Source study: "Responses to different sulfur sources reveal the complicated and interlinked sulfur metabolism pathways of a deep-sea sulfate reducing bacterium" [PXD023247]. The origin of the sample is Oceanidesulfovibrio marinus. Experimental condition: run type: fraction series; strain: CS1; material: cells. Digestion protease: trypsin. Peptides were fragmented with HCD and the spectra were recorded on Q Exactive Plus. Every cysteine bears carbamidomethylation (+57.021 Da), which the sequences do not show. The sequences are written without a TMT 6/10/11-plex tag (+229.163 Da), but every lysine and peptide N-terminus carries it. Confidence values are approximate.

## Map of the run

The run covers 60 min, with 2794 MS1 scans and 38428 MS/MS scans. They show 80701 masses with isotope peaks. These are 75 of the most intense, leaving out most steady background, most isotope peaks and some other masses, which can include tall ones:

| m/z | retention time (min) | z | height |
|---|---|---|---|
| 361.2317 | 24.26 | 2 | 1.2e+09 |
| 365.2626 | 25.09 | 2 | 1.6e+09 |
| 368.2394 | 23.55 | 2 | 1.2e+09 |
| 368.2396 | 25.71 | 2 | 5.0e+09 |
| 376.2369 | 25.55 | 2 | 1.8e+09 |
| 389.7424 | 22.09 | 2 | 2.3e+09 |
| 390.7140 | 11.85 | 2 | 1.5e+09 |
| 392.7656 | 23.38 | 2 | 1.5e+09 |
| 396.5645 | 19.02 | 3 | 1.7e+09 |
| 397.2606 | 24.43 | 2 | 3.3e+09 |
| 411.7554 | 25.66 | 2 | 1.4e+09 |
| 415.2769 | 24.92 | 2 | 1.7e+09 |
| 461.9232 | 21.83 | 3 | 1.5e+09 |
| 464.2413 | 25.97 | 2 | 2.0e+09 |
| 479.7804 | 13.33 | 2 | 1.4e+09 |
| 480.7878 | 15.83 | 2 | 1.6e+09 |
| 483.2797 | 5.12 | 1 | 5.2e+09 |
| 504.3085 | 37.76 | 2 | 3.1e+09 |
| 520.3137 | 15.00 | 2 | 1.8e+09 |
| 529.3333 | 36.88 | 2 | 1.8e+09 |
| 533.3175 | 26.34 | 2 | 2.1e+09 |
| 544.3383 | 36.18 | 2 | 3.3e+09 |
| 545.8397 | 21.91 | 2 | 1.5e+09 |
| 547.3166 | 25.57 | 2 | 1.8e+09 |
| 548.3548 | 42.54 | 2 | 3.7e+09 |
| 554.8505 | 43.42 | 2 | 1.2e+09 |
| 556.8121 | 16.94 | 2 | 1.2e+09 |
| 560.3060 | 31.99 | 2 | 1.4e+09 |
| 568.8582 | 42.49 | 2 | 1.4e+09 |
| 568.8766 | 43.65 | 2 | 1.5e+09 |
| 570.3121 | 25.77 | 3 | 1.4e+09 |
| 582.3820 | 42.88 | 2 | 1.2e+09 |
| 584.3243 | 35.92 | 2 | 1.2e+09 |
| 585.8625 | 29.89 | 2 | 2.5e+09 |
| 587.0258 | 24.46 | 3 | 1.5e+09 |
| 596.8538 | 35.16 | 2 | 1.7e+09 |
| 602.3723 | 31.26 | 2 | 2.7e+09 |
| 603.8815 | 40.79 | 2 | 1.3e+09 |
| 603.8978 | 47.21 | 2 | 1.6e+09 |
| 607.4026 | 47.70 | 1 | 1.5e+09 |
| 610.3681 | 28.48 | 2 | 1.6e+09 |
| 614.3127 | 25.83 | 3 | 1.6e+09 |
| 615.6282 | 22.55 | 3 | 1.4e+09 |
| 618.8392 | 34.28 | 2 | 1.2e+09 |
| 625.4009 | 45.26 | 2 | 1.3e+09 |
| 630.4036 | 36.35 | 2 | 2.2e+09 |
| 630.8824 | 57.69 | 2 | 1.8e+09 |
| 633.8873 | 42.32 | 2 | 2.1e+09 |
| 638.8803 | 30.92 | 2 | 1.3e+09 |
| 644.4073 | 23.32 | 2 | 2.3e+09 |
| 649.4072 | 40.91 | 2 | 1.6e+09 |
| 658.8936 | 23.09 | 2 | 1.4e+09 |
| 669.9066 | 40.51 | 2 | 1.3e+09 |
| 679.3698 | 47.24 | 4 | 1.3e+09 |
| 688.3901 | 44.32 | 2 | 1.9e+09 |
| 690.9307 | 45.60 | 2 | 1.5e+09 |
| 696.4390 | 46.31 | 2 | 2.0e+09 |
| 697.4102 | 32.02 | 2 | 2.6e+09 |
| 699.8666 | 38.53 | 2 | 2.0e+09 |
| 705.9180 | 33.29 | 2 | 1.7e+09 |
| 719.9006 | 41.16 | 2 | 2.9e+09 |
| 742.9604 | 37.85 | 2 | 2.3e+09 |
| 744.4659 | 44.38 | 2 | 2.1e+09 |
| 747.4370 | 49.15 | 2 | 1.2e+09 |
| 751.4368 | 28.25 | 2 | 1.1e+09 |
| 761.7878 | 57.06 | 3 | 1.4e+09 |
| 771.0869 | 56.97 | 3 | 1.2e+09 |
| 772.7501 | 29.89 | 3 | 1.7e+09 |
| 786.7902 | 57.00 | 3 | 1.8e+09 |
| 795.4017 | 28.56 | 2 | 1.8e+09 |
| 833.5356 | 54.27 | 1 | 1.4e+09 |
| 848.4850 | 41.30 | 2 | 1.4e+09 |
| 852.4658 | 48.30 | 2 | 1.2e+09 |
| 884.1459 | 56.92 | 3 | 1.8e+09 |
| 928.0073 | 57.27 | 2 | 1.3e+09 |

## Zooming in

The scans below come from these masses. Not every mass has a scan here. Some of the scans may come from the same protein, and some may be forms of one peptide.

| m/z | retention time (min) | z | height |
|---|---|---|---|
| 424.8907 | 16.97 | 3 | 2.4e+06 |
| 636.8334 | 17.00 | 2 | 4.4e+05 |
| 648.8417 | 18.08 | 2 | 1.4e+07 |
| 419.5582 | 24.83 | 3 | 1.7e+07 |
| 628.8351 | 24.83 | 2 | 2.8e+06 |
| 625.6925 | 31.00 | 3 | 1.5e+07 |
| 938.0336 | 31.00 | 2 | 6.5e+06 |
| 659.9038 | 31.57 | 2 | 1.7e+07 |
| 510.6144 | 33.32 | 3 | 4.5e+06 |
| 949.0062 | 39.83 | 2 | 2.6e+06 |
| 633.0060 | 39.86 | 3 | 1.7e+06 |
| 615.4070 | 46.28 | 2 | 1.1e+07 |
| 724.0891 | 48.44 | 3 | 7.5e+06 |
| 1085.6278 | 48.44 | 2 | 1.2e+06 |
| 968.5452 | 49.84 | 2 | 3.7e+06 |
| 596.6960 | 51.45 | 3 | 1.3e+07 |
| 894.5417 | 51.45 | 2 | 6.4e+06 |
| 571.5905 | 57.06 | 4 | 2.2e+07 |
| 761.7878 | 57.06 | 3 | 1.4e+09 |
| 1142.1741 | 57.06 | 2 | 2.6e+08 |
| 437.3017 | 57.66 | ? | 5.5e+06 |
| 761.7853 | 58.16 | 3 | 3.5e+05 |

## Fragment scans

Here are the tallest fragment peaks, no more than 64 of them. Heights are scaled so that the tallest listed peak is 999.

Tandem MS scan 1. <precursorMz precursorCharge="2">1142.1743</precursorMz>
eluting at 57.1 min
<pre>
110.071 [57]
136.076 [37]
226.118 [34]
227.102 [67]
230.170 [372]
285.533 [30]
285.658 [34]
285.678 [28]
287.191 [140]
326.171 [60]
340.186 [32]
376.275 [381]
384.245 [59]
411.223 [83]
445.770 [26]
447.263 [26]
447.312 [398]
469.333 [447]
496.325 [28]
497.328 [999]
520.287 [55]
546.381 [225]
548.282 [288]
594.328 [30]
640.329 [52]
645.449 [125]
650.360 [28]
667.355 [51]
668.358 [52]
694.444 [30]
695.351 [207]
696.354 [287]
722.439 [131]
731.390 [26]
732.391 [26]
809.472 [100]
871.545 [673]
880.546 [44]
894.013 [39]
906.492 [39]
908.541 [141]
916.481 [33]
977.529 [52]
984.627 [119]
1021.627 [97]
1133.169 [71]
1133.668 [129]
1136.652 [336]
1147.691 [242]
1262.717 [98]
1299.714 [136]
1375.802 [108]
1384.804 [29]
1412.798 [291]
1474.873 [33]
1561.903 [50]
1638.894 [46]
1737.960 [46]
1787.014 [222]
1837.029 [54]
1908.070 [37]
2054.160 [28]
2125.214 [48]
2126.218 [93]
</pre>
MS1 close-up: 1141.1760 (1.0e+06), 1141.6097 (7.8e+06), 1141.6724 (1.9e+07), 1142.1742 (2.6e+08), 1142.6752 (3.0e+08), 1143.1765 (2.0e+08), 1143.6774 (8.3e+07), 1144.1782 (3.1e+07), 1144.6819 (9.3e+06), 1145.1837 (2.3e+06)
Potential peptides:
  GPIPQSVLDYLPEVVAK - 0.99
Source protein: Antibiotic biosynthesis monooxygenase (E8L03_01055, A0ABX6NAH4)
Interpreted peaks: Y immonium 136.076, int. PQ 226.118, int. PE 227.102, whole tag 230.170, b1 287.191, int. PEV 326.171, int. LPE 340.186, y1 376.275, b2 384.245, y2 447.312, a3 469.333, b3 497.328, y3 546.381, int. PQSVLD 640.329, y4 645.449, a5 694.444, b5 722.439, b6 809.472, y6 871.545, a7 880.546, y14^2 894.013, b7 908.541, y7 984.627, b8 1021.627, precursor-H2O^2 1133.169, precursor-NH3^2 1133.668, b9 1136.652, y8 1147.691, y9 1262.717, b10 1299.714, y10 1375.802, a11 1384.804, b11 1412.798, y11 1474.873, y12 1561.903, b13 1638.894, b14 1737.960, y14 1787.014, b15 1837.029, b16 1908.070

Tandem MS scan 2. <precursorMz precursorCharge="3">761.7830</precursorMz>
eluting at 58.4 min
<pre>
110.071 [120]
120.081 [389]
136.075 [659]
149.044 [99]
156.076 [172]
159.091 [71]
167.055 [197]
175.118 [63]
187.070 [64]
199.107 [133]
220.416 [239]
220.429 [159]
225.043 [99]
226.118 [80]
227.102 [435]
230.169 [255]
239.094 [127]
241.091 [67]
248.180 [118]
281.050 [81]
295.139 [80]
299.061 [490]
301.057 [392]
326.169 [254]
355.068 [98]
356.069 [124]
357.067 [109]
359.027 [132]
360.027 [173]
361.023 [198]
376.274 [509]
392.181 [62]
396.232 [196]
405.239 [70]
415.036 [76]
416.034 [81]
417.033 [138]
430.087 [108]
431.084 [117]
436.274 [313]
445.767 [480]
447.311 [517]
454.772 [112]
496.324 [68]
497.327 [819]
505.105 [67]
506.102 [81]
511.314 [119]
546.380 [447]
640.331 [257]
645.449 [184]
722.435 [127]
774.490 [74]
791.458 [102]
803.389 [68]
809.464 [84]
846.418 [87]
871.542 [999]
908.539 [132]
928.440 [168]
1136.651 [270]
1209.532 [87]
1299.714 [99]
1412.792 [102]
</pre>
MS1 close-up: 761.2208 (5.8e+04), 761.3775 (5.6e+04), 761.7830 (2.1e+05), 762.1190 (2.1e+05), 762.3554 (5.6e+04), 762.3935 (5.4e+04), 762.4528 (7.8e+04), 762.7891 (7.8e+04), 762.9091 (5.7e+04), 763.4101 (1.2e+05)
The same neutral mass as scan 1, in a different charge state. Recurring here: that scan's b9, b10, b11, y1, y2, y3, y4 and y6.
Potential peptides:
  GPIPQSVLDYLPEVVAK - 0.99
Source protein: Antibiotic biosynthesis monooxygenase (E8L03_01055, A0ABX6NAH4)
Interpreted peaks: Y immonium 136.075, int. PE-CO 199.107, int. PQ 226.118, int. PE 227.102, whole tag 230.169, int. PEV 326.169, y1 376.274, int. LDY 392.181, y6^2 436.274, y2 447.311, b3 497.327, y3 546.380, int. PQSVLD 640.331, y4 645.449, b5 722.435, y5 774.490, b6-H2O 791.458, b6 809.464, y6 871.542, b7 908.539, b9 1136.651, b10 1299.714, b11 1412.792

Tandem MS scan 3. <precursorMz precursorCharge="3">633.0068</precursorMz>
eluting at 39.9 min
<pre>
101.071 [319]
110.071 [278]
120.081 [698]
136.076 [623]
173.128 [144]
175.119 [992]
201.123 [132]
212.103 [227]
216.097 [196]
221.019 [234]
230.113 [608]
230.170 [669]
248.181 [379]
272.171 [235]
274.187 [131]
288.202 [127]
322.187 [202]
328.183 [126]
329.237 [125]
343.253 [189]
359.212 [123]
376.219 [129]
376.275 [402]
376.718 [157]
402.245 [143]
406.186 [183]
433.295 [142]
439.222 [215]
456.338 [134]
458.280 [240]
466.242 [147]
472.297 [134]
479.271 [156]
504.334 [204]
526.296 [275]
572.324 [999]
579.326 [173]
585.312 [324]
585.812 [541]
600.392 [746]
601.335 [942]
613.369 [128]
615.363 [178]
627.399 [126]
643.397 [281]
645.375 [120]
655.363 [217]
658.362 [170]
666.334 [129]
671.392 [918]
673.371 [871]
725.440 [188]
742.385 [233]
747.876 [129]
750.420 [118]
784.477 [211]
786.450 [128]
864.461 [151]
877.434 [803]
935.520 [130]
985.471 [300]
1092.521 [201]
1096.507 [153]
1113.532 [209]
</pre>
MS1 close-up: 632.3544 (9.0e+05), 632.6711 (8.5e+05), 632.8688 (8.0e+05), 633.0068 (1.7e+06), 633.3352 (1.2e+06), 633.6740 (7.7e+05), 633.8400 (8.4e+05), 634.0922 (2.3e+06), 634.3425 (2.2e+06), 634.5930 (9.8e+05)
Potential peptides:
  EVNVLQNEYLQYR - 0.99
Source protein: Uncharacterized protein (DQK91_16265, A0A6P1ZH86)
Interpreted peaks: Q immonium 101.071, Y immonium 136.076, y1 175.119, whole tag 230.170, b1 359.212, b2 458.280, y3 466.242, b3 572.324, y4 579.326, a4 643.397, b4 671.392, y5 742.385, b5 784.477, y7 985.471, y8-NH3 1096.507, y8 1113.532

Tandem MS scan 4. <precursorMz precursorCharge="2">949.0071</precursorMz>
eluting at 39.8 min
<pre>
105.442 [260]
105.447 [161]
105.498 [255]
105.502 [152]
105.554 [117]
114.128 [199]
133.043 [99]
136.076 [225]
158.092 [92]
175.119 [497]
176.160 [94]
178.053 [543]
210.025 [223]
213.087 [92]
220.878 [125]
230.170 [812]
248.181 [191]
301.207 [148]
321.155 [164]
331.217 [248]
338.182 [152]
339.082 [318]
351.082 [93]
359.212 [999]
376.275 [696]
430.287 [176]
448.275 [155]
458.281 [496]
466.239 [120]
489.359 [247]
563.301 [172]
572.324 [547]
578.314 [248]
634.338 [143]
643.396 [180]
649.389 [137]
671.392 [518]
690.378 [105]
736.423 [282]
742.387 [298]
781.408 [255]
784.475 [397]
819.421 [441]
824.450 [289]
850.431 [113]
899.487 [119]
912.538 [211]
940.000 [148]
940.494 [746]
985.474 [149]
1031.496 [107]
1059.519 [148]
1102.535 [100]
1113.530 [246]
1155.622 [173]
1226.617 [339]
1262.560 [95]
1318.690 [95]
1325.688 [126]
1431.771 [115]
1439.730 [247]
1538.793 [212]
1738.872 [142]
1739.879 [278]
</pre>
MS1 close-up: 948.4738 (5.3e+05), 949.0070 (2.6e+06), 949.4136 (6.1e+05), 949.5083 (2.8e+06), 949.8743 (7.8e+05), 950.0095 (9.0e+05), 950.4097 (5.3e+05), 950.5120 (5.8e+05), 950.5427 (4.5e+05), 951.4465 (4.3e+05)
Same neutral mass as scan 3, at another charge and at about the same time. Shared peaks include that scan's b3, b4, b5, y1, y3, y5, y7 and y8.
Potential peptides:
  EVNVLQNEYLQYR - 0.99
Source protein: Uncharacterized protein (DQK91_16265, A0A6P1ZH86)
Interpreted peaks: Y immonium 136.076, y1-NH3 158.092, y1 175.119, whole tag 230.170, y2-NH3 321.155, a1 331.217, y2 338.182, b1 359.212, a2 430.287, b2 458.281, y3 466.239, b3 572.324, a4 643.396, b4 671.392, y5 742.387, b5 784.475, b6 912.538, precursor-H2O^2 940.000, precursor-NH3^2 940.494, y7 985.474, y8 1113.530, b8 1155.622, y9 1226.617, b9 1318.690, y10 1325.688, b10 1431.771, y11 1439.730, y12 1538.793

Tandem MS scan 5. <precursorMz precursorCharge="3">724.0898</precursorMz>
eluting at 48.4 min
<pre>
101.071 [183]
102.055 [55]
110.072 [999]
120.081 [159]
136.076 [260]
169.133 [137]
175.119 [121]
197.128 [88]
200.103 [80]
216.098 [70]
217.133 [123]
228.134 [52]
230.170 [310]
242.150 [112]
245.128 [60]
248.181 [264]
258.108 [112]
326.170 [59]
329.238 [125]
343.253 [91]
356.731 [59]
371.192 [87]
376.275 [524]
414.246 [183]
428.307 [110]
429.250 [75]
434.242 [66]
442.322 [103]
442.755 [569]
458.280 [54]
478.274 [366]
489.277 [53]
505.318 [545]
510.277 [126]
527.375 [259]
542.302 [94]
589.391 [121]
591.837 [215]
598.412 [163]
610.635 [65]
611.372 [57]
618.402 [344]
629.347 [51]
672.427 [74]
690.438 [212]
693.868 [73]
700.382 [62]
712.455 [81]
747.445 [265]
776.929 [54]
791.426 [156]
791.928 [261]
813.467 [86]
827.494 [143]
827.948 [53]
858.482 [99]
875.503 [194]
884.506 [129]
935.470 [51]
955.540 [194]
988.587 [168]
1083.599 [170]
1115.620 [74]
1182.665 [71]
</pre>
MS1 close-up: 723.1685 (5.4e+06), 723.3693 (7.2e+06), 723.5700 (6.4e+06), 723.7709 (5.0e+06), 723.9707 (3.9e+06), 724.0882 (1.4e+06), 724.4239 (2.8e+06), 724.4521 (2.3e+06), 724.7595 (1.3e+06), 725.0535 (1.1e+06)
Potential peptides:
  VVVANDGAQVLQEIEK - 0.99
Source protein: histidine kinase (E8L03_11105, A0ABX6NFR2)
Interpreted peaks: Q immonium 101.071, E immonium 102.055, whole tag 230.170, b1 329.238, int. LQE 371.192, y1 376.275, b2 428.307, y5-H2O^2 429.250, y2 505.318, b3 527.375, b4 598.412, y3 618.402, b5 712.455, y4 747.445, y5-NH3 858.482, y5 875.503, b7 884.506, b8 955.540, y6 988.587, b9 1083.599, b10 1182.665

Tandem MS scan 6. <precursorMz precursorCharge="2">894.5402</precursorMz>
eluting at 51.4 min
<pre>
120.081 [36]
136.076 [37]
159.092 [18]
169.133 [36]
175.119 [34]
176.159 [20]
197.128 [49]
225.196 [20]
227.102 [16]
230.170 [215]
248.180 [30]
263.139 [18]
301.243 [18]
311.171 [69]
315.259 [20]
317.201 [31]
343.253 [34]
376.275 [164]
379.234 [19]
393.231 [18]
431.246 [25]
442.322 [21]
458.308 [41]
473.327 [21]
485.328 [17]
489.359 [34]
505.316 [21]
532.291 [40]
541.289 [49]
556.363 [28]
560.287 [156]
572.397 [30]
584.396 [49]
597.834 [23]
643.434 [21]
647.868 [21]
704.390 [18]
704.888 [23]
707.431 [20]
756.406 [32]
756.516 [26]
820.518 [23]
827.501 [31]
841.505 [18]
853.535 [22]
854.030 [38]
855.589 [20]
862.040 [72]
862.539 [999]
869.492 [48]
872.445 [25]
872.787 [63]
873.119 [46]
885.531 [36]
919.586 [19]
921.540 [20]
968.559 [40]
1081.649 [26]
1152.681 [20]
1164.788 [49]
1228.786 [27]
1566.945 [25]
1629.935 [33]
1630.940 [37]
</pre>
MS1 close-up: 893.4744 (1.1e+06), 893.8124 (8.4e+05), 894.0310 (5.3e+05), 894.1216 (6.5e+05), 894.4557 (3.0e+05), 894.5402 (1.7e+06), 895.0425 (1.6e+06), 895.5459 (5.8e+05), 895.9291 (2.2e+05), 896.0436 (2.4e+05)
Potential peptides:
  SNEPVIVLAM[Oxidation]LK - 0.99
Source protein: Antibiotic biosynthesis monooxygenase (E8L03_01055, A0ABX6NAH4)
Interpreted peaks: whole tag 230.170, b1 317.201, y1 376.275, b2 431.246, y2 489.359, a3 532.291, b3 560.287, y3-CH4SO 572.397, y4-CH4SO 643.434, y4 707.431, b5 756.406, y5-CH4SO 756.516, y5 820.518, y6-CH4SO 855.589, precursor-CH4SO^2 862.539, b6 869.492, precursor-H2O^2 885.531, y6 919.586, b7 968.559, b8 1081.649, b9 1152.681, y9-CH4SO 1164.788, y9 1228.786

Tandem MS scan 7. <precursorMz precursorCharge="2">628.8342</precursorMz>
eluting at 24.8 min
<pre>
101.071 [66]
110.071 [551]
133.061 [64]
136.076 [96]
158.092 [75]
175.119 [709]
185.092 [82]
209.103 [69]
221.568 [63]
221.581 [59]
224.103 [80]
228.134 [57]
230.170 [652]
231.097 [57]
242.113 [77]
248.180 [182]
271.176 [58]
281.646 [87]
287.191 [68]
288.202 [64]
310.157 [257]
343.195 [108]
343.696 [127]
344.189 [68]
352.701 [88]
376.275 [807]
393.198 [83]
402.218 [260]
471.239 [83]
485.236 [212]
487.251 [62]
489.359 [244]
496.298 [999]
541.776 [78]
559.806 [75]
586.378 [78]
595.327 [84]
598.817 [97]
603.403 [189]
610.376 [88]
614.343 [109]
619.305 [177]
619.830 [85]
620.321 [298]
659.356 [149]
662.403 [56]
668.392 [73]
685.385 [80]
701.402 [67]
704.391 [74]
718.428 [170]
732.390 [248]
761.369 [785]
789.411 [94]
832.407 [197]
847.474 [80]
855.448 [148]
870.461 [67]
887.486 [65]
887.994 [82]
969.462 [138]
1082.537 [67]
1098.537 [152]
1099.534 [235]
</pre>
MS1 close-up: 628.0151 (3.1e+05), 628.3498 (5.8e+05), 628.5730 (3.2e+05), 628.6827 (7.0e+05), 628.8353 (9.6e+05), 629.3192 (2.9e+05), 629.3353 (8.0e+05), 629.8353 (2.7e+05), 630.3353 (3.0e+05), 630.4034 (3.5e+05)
Potential peptides:
  GDMLDAHLR - 0.99
Source protein: Phosphoenolpyruvate synthase (DQK91_21265, A0A6P1ZC08)
Interpreted peaks: H immonium 110.071, y1-NH3 158.092, y1 175.119, int. AH 209.103, whole tag 230.170, y2-NH3 271.176, b1 287.191, y2 288.202, b2 402.218, b7^2 485.236, y4 496.298, b8^2 541.776, precursor-H2O^2 619.830, precursor-NH3^2 620.321, b5 761.369, b6 832.407, y7 855.448, b7 969.462

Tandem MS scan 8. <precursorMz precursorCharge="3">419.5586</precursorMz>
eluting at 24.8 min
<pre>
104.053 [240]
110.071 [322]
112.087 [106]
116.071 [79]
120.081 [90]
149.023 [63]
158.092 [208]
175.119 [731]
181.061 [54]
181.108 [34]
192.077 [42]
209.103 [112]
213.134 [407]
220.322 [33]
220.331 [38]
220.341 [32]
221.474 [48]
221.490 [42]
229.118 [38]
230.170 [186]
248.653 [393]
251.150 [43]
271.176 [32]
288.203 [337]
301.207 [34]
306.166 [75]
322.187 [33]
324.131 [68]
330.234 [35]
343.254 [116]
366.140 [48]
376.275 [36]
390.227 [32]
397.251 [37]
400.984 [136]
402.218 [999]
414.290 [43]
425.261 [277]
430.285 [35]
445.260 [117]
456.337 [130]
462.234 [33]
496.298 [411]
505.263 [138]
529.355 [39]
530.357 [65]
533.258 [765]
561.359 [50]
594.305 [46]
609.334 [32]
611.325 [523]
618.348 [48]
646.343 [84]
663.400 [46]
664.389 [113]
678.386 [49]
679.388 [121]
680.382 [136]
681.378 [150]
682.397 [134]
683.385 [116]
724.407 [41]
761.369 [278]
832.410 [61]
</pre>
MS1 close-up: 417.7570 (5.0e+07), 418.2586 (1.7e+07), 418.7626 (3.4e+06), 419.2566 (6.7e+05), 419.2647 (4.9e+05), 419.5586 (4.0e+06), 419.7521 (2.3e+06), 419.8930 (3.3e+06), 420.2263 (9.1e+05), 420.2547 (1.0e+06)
Same neutral mass as scan 7, in a different charge state and at about the same time. Shared peaks include that scan's b2, b5, b6, y1, y2 and y4.
Potential peptides:
  GDMLDAHLR - 0.99
Source protein: Phosphoenolpyruvate synthase (DQK91_21265, A0A6P1ZC08)
Interpreted peaks: M immonium 104.053, H immonium 110.071, R-NH3 immonium 112.087, y1-NH3 158.092, y1 175.119, int. AH-CO 181.108, int. AH 209.103, y3^2 213.134, int. LD 229.118, whole tag 230.170, y4^2 248.653, int. HL 251.150, y2-NH3 271.176, y2 288.203, y5^2 306.166, int. AHL 322.187, int. DAH 324.131, b2 402.218, y3 425.261, y4 496.298, a3 505.263, b3 533.258, y5-NH3 594.305, y5 611.325, a4 618.348, b4 646.343, y6 724.407, b5 761.369, b6 832.410

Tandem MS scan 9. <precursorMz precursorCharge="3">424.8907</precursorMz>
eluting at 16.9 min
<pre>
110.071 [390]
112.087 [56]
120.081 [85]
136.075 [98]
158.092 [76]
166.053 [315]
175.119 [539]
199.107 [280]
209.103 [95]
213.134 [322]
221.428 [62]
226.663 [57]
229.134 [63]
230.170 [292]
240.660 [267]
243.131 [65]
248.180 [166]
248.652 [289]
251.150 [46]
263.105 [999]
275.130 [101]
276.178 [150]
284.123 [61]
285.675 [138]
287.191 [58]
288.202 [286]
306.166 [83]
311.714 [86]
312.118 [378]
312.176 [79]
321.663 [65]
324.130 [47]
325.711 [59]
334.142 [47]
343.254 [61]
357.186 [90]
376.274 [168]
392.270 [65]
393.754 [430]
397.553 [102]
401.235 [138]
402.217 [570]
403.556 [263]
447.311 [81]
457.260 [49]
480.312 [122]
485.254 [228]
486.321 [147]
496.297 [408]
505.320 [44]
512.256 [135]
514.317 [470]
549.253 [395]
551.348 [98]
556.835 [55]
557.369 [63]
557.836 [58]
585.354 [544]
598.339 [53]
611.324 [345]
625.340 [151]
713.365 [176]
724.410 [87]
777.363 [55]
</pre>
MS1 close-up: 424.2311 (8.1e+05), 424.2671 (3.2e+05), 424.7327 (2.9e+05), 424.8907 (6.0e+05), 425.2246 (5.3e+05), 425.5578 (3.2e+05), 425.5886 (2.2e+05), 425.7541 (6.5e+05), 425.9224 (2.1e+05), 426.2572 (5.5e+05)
Against scan 8, this peptide measures about 16.00 Da heavier. Shared peaks include that scan's y1, y2, y3^2, y4, y4^2, y5, y5^2 and y6. Shifted by that mass: scan 8's b3 to 549.253, b5 to 777.363.
Potential peptides:
  GDM[Oxidation]LDAHLR - 0.99
Source protein: Phosphoenolpyruvate synthase (DQK91_21265, A0A6P1ZC08)
Interpreted peaks: H immonium 110.071, R-NH3 immonium 112.087, y1-NH3 158.092, y1 175.119, y3^2 213.134, whole tag 230.170, y4^2 248.652, b1 287.191, y2 288.202, y5^2 306.166, int. DAH 324.130, b2 402.217, precursor-CH4SO^3 403.556, b3-CH4SO 485.254, y4 496.297, b3 549.253, b4-CH4SO 598.339, y5 611.324, b5-CH4SO 713.365, y6 724.410, b5 777.363

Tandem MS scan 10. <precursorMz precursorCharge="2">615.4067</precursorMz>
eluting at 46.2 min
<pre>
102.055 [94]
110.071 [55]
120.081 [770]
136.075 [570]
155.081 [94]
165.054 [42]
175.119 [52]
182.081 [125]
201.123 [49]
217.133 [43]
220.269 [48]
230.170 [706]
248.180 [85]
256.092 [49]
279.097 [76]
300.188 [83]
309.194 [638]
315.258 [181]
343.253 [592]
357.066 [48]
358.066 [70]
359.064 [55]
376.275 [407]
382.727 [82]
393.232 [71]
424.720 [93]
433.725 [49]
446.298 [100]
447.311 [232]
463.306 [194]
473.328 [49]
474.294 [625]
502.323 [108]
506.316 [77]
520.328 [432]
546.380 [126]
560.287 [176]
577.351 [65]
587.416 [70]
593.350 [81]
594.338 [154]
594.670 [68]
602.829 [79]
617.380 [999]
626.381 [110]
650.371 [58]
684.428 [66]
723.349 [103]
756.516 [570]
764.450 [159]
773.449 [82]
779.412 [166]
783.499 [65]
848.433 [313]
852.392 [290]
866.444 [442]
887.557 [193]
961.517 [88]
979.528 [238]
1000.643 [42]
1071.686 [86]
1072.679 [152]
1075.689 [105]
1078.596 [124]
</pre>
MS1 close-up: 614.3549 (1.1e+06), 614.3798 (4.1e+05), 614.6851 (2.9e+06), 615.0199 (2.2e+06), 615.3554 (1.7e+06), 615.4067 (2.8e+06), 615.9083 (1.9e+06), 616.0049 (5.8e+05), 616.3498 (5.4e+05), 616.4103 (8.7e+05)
Potential peptides:
  LMPLVAK - 0.99
Source protein: Phosphoenolpyruvate synthase (DQK91_21265, A0A6P1ZC08)
Interpreted peaks: whole tag 230.170, a1 315.258, b1 343.253, y1 376.275, a2 446.298, y2 447.311, b2 474.294, y3 546.380, b4 684.428, y5 756.516, b5 783.499, y6 887.557

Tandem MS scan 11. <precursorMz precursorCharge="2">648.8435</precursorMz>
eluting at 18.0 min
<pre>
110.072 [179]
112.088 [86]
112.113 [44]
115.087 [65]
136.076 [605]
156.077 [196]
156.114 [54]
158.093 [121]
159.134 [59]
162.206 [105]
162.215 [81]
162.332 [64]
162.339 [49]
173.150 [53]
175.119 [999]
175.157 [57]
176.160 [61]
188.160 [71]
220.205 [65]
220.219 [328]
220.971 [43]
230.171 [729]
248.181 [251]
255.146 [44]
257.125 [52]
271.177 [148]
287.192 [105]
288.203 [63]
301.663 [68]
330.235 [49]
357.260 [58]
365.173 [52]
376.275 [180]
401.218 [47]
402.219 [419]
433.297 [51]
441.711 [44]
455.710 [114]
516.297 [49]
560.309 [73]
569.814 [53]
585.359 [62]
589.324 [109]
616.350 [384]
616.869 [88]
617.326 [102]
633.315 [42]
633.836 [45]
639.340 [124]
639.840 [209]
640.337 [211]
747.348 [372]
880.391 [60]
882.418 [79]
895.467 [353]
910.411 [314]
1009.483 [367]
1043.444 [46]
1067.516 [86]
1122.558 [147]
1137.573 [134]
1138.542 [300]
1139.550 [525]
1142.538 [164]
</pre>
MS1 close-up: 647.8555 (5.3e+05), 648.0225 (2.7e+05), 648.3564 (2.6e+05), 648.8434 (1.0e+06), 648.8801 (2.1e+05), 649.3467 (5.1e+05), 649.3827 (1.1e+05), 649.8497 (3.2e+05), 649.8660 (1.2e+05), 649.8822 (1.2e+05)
Potential peptides:
  GDSGSNYVIR - 0.99
Source protein: Branched-chain amino acid ABC transporter substrate-binding protein (DQK91_04950, A0A6P1ZNW6)
Interpreted peaks: R-NH3 immonium 112.088, Y immonium 136.076, y1-NH3 158.093, y1 175.119, whole tag 230.171, y2-NH3 271.177, b1 287.192, y2 288.203, b2 402.219, precursor-H2O^2 639.840, precursor-H2O^2 isotope 640.337, b6 747.348, a7 882.418, y8 895.467, b7 910.411, b8 1009.483, b9 1122.558

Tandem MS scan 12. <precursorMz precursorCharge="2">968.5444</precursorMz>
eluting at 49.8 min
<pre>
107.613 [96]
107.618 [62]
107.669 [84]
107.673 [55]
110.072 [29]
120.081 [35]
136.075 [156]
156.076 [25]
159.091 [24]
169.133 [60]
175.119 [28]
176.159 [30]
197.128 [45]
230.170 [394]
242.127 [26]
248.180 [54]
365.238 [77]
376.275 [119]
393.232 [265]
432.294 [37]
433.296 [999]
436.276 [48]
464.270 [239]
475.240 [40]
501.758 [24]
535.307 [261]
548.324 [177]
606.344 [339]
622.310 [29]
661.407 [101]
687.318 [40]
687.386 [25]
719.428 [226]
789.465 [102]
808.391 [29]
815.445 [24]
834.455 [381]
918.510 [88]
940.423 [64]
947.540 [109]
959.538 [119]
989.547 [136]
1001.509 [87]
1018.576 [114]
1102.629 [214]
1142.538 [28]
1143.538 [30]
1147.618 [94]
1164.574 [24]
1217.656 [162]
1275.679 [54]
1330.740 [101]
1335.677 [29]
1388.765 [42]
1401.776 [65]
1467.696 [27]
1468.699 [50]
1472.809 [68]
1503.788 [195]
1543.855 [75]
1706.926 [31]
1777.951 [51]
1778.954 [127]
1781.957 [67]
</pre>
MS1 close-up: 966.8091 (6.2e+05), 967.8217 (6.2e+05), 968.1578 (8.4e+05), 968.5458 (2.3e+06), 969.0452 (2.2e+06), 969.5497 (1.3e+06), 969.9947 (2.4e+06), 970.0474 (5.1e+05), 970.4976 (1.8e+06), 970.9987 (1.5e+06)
Potential peptides:
  YAAAIDLAEQIDGK - 0.99
Source protein: Uncharacterized protein (DQK91_16265, A0A6P1ZH86)
Interpreted peaks: Y immonium 136.075, whole tag 230.170, a1 365.238, y1 376.275, b1 393.232, y2 433.296, a2 436.276, b2 464.270, b3 535.307, y3 548.324, b4 606.344, y4 661.407, b5 719.428, y5 789.465, b6 834.455, y6 918.510, b7 947.540, precursor-H2O^2 959.538, y7 989.547, b8 1018.576, y8 1102.629, b9 1147.618, y9 1217.656, b10 1275.679, y10 1330.740, b11 1388.765, y11 1401.776, y12 1472.809, b12 1503.788, y13 1543.855

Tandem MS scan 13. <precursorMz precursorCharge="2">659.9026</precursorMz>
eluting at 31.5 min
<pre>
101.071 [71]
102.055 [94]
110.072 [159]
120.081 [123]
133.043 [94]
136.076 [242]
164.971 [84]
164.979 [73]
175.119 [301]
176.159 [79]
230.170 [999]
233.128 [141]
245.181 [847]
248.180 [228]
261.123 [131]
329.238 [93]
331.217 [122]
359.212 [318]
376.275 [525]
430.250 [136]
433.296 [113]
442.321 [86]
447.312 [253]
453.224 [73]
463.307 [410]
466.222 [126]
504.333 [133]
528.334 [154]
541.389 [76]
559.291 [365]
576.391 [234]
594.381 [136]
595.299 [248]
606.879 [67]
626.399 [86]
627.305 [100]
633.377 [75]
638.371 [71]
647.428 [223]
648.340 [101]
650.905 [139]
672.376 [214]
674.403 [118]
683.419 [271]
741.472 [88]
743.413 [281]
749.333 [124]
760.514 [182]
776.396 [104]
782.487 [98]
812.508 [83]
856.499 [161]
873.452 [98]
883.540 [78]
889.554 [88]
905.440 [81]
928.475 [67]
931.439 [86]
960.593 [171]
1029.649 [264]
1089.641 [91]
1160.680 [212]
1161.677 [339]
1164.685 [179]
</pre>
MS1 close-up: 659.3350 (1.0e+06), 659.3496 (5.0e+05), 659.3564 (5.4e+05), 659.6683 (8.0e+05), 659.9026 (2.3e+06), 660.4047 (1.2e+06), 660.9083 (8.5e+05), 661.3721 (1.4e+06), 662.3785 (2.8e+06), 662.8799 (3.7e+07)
Potential peptides:
  EAELALSK - 0.99
Source protein: Uncharacterized protein (DQK91_16265, A0A6P1ZH86)
Interpreted peaks: E immonium 102.055, whole tag 230.170, a1 331.217, b1 359.212, y1 376.275, b2 430.250, y2 463.307, b3 559.291, y3 576.391, y4 647.428, b4 672.376, b5 743.413, y5 760.514, b6 856.499, y6 889.554, y7 960.593
Likely interfering peptide: TDTTQETSTVGPLQIR/3 at m/z 659.36, with y1 175.119, y5 626.399, b4 648.340, y6 683.419, b5 776.396, y7 782.487, y8 883.540, b6 905.440

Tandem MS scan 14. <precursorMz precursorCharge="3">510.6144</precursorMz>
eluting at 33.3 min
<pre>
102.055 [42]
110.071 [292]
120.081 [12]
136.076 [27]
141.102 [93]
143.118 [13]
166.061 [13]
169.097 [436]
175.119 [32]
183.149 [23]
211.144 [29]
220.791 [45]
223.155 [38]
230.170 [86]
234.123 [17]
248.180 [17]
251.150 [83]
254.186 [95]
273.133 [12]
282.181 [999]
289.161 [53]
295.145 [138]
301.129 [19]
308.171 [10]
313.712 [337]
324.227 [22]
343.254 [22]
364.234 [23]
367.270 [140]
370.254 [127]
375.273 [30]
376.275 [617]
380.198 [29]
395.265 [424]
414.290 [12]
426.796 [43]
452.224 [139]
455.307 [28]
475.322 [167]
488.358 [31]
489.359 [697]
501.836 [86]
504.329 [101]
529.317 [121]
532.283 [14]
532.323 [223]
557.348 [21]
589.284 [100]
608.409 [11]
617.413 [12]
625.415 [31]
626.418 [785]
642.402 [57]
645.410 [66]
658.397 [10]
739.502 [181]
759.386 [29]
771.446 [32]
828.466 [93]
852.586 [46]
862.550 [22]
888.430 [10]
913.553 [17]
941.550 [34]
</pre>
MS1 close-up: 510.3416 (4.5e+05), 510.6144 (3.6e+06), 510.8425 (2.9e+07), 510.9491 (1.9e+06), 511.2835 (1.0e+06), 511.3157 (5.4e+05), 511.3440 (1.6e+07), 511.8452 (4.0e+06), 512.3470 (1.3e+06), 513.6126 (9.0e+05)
Potential peptides:
  IADLEGIHYGGR - 0.99
Source protein: Phosphoenolpyruvate synthase (DQK91_21265, A0A6P1ZC08)
Interpreted peaks: E immonium 102.055, H immonium 110.071, Y immonium 136.076, y1 175.119, whole tag 230.170, y3 289.161, y5^2 295.145, b1 343.254, y7^2 380.198, b2 414.290, y4 452.224, b3 529.317, y5 589.284, b4 642.402, y7 759.386, b5 771.446, b6 828.466, y8 888.430, a7 913.553, b7 941.550

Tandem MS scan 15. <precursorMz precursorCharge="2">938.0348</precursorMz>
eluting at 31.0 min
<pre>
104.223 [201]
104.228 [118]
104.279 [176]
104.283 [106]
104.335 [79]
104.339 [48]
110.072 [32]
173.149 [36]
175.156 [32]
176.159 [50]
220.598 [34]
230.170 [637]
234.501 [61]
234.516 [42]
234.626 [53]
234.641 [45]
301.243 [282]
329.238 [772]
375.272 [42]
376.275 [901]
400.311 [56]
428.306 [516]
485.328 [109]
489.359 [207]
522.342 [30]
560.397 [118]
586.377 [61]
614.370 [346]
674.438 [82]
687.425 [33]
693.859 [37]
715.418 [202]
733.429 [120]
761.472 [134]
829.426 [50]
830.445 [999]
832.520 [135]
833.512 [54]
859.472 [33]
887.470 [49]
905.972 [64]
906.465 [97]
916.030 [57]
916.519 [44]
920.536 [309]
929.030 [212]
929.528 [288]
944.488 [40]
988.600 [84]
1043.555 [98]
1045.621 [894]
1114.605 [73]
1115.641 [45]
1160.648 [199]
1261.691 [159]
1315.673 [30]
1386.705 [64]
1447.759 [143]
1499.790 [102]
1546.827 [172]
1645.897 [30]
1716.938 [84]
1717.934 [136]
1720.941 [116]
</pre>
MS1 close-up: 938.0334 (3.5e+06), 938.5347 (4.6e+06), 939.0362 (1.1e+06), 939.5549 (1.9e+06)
Potential peptides:
  VVGETN[Deamidated]GGVASNAIK - 0.99
Source protein: Uncharacterized protein (DQK91_16265, A0A6P1ZH86)
Interpreted peaks: whole tag 230.170, a1 301.243, b1 329.238, y1 376.275, a2 400.311, b2 428.306, b3 485.328, y2 489.359, y3 560.397, a4 586.377, b4 614.370, y4 674.438, a5 687.425, b5 715.418, y5 761.472, b6 830.445, a7 859.472, b7 887.470, precursor-H2O^2 929.030, precursor-H2O^2 isotope 929.528, b8 944.488, y8 988.600, b9 1043.555, y9 1045.621, y10 1160.648, y11 1261.691, b12 1315.673, b13 1386.705, y13 1447.759, b14 1499.790, y14 1546.827

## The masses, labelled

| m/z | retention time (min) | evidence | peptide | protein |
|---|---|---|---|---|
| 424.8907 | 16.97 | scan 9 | GDM[Oxidation]LDAHLR | Phosphoenolpyruvate synthase (A0A6P1ZC08) |
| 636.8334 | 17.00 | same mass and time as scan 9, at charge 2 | GDM[Oxidation]LDAHLR | Phosphoenolpyruvate synthase (A0A6P1ZC08) |
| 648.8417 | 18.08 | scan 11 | GDSGSNYVIR | Branched-chain amino acid ABC transporter substrate-binding protein (A0A6P1ZNW6) |
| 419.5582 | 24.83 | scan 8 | GDMLDAHLR | Phosphoenolpyruvate synthase (A0A6P1ZC08) |
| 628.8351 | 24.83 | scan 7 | GDMLDAHLR | Phosphoenolpyruvate synthase (A0A6P1ZC08) |
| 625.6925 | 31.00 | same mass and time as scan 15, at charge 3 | VVGETN[Deamidated]GGVASNAIK | Uncharacterized protein (A0A6P1ZH86) |
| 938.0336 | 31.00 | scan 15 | VVGETN[Deamidated]GGVASNAIK | Uncharacterized protein (A0A6P1ZH86) |
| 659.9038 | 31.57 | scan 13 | EAELALSK | Uncharacterized protein (A0A6P1ZH86) |
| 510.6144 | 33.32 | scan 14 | IADLEGIHYGGR | Phosphoenolpyruvate synthase (A0A6P1ZC08) |
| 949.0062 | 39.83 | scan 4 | EVNVLQNEYLQYR | Uncharacterized protein (A0A6P1ZH86) |
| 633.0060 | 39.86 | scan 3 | EVNVLQNEYLQYR | Uncharacterized protein (A0A6P1ZH86) |
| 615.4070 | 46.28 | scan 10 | LMPLVAK | Phosphoenolpyruvate synthase (A0A6P1ZC08) |
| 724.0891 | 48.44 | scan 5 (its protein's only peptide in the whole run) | VVVANDGAQVLQEIEK | histidine kinase (A0ABX6NFR2) (rests on one peptide) |
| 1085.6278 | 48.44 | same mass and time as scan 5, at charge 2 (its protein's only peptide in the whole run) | VVVANDGAQVLQEIEK | histidine kinase (A0ABX6NFR2) (rests on one peptide) |
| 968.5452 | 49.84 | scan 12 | YAAAIDLAEQIDGK | Uncharacterized protein (A0A6P1ZH86) |
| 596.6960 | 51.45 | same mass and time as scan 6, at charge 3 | SNEPVIVLAM[Oxidation]LK | Antibiotic biosynthesis monooxygenase (A0ABX6NAH4) |
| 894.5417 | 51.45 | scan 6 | SNEPVIVLAM[Oxidation]LK | Antibiotic biosynthesis monooxygenase (A0ABX6NAH4) |
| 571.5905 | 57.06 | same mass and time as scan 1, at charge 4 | GPIPQSVLDYLPEVVAK | Antibiotic biosynthesis monooxygenase (A0ABX6NAH4) |
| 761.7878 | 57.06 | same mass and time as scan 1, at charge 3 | GPIPQSVLDYLPEVVAK | Antibiotic biosynthesis monooxygenase (A0ABX6NAH4) |
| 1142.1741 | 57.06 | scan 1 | GPIPQSVLDYLPEVVAK | Antibiotic biosynthesis monooxygenase (A0ABX6NAH4) |
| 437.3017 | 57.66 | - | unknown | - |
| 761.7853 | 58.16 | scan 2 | GPIPQSVLDYLPEVVAK | Antibiotic biosynthesis monooxygenase (A0ABX6NAH4) |

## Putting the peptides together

- Scans 1, 2 and 6: 2 peptides of Antibiotic biosynthesis monooxygenase (E8L03_01055, A0ABX6NAH4). These scans cover residues 128-139 and 142-158 of its 226 residues.
- Scans 3, 4, 12, 13 and 15: 4 peptides of Uncharacterized protein (DQK91_16265, A0A6P1ZH86). These scans cover residues 212-225, 567-581, 614-621 and 688-700 of its 793 residues.
- Scans 7, 8, 9, 10 and 14: 3 peptides of Phosphoenolpyruvate synthase (DQK91_21265, A0A6P1ZC08). These scans cover residues 42-53, 191-197 and 788-796 of its 843 residues.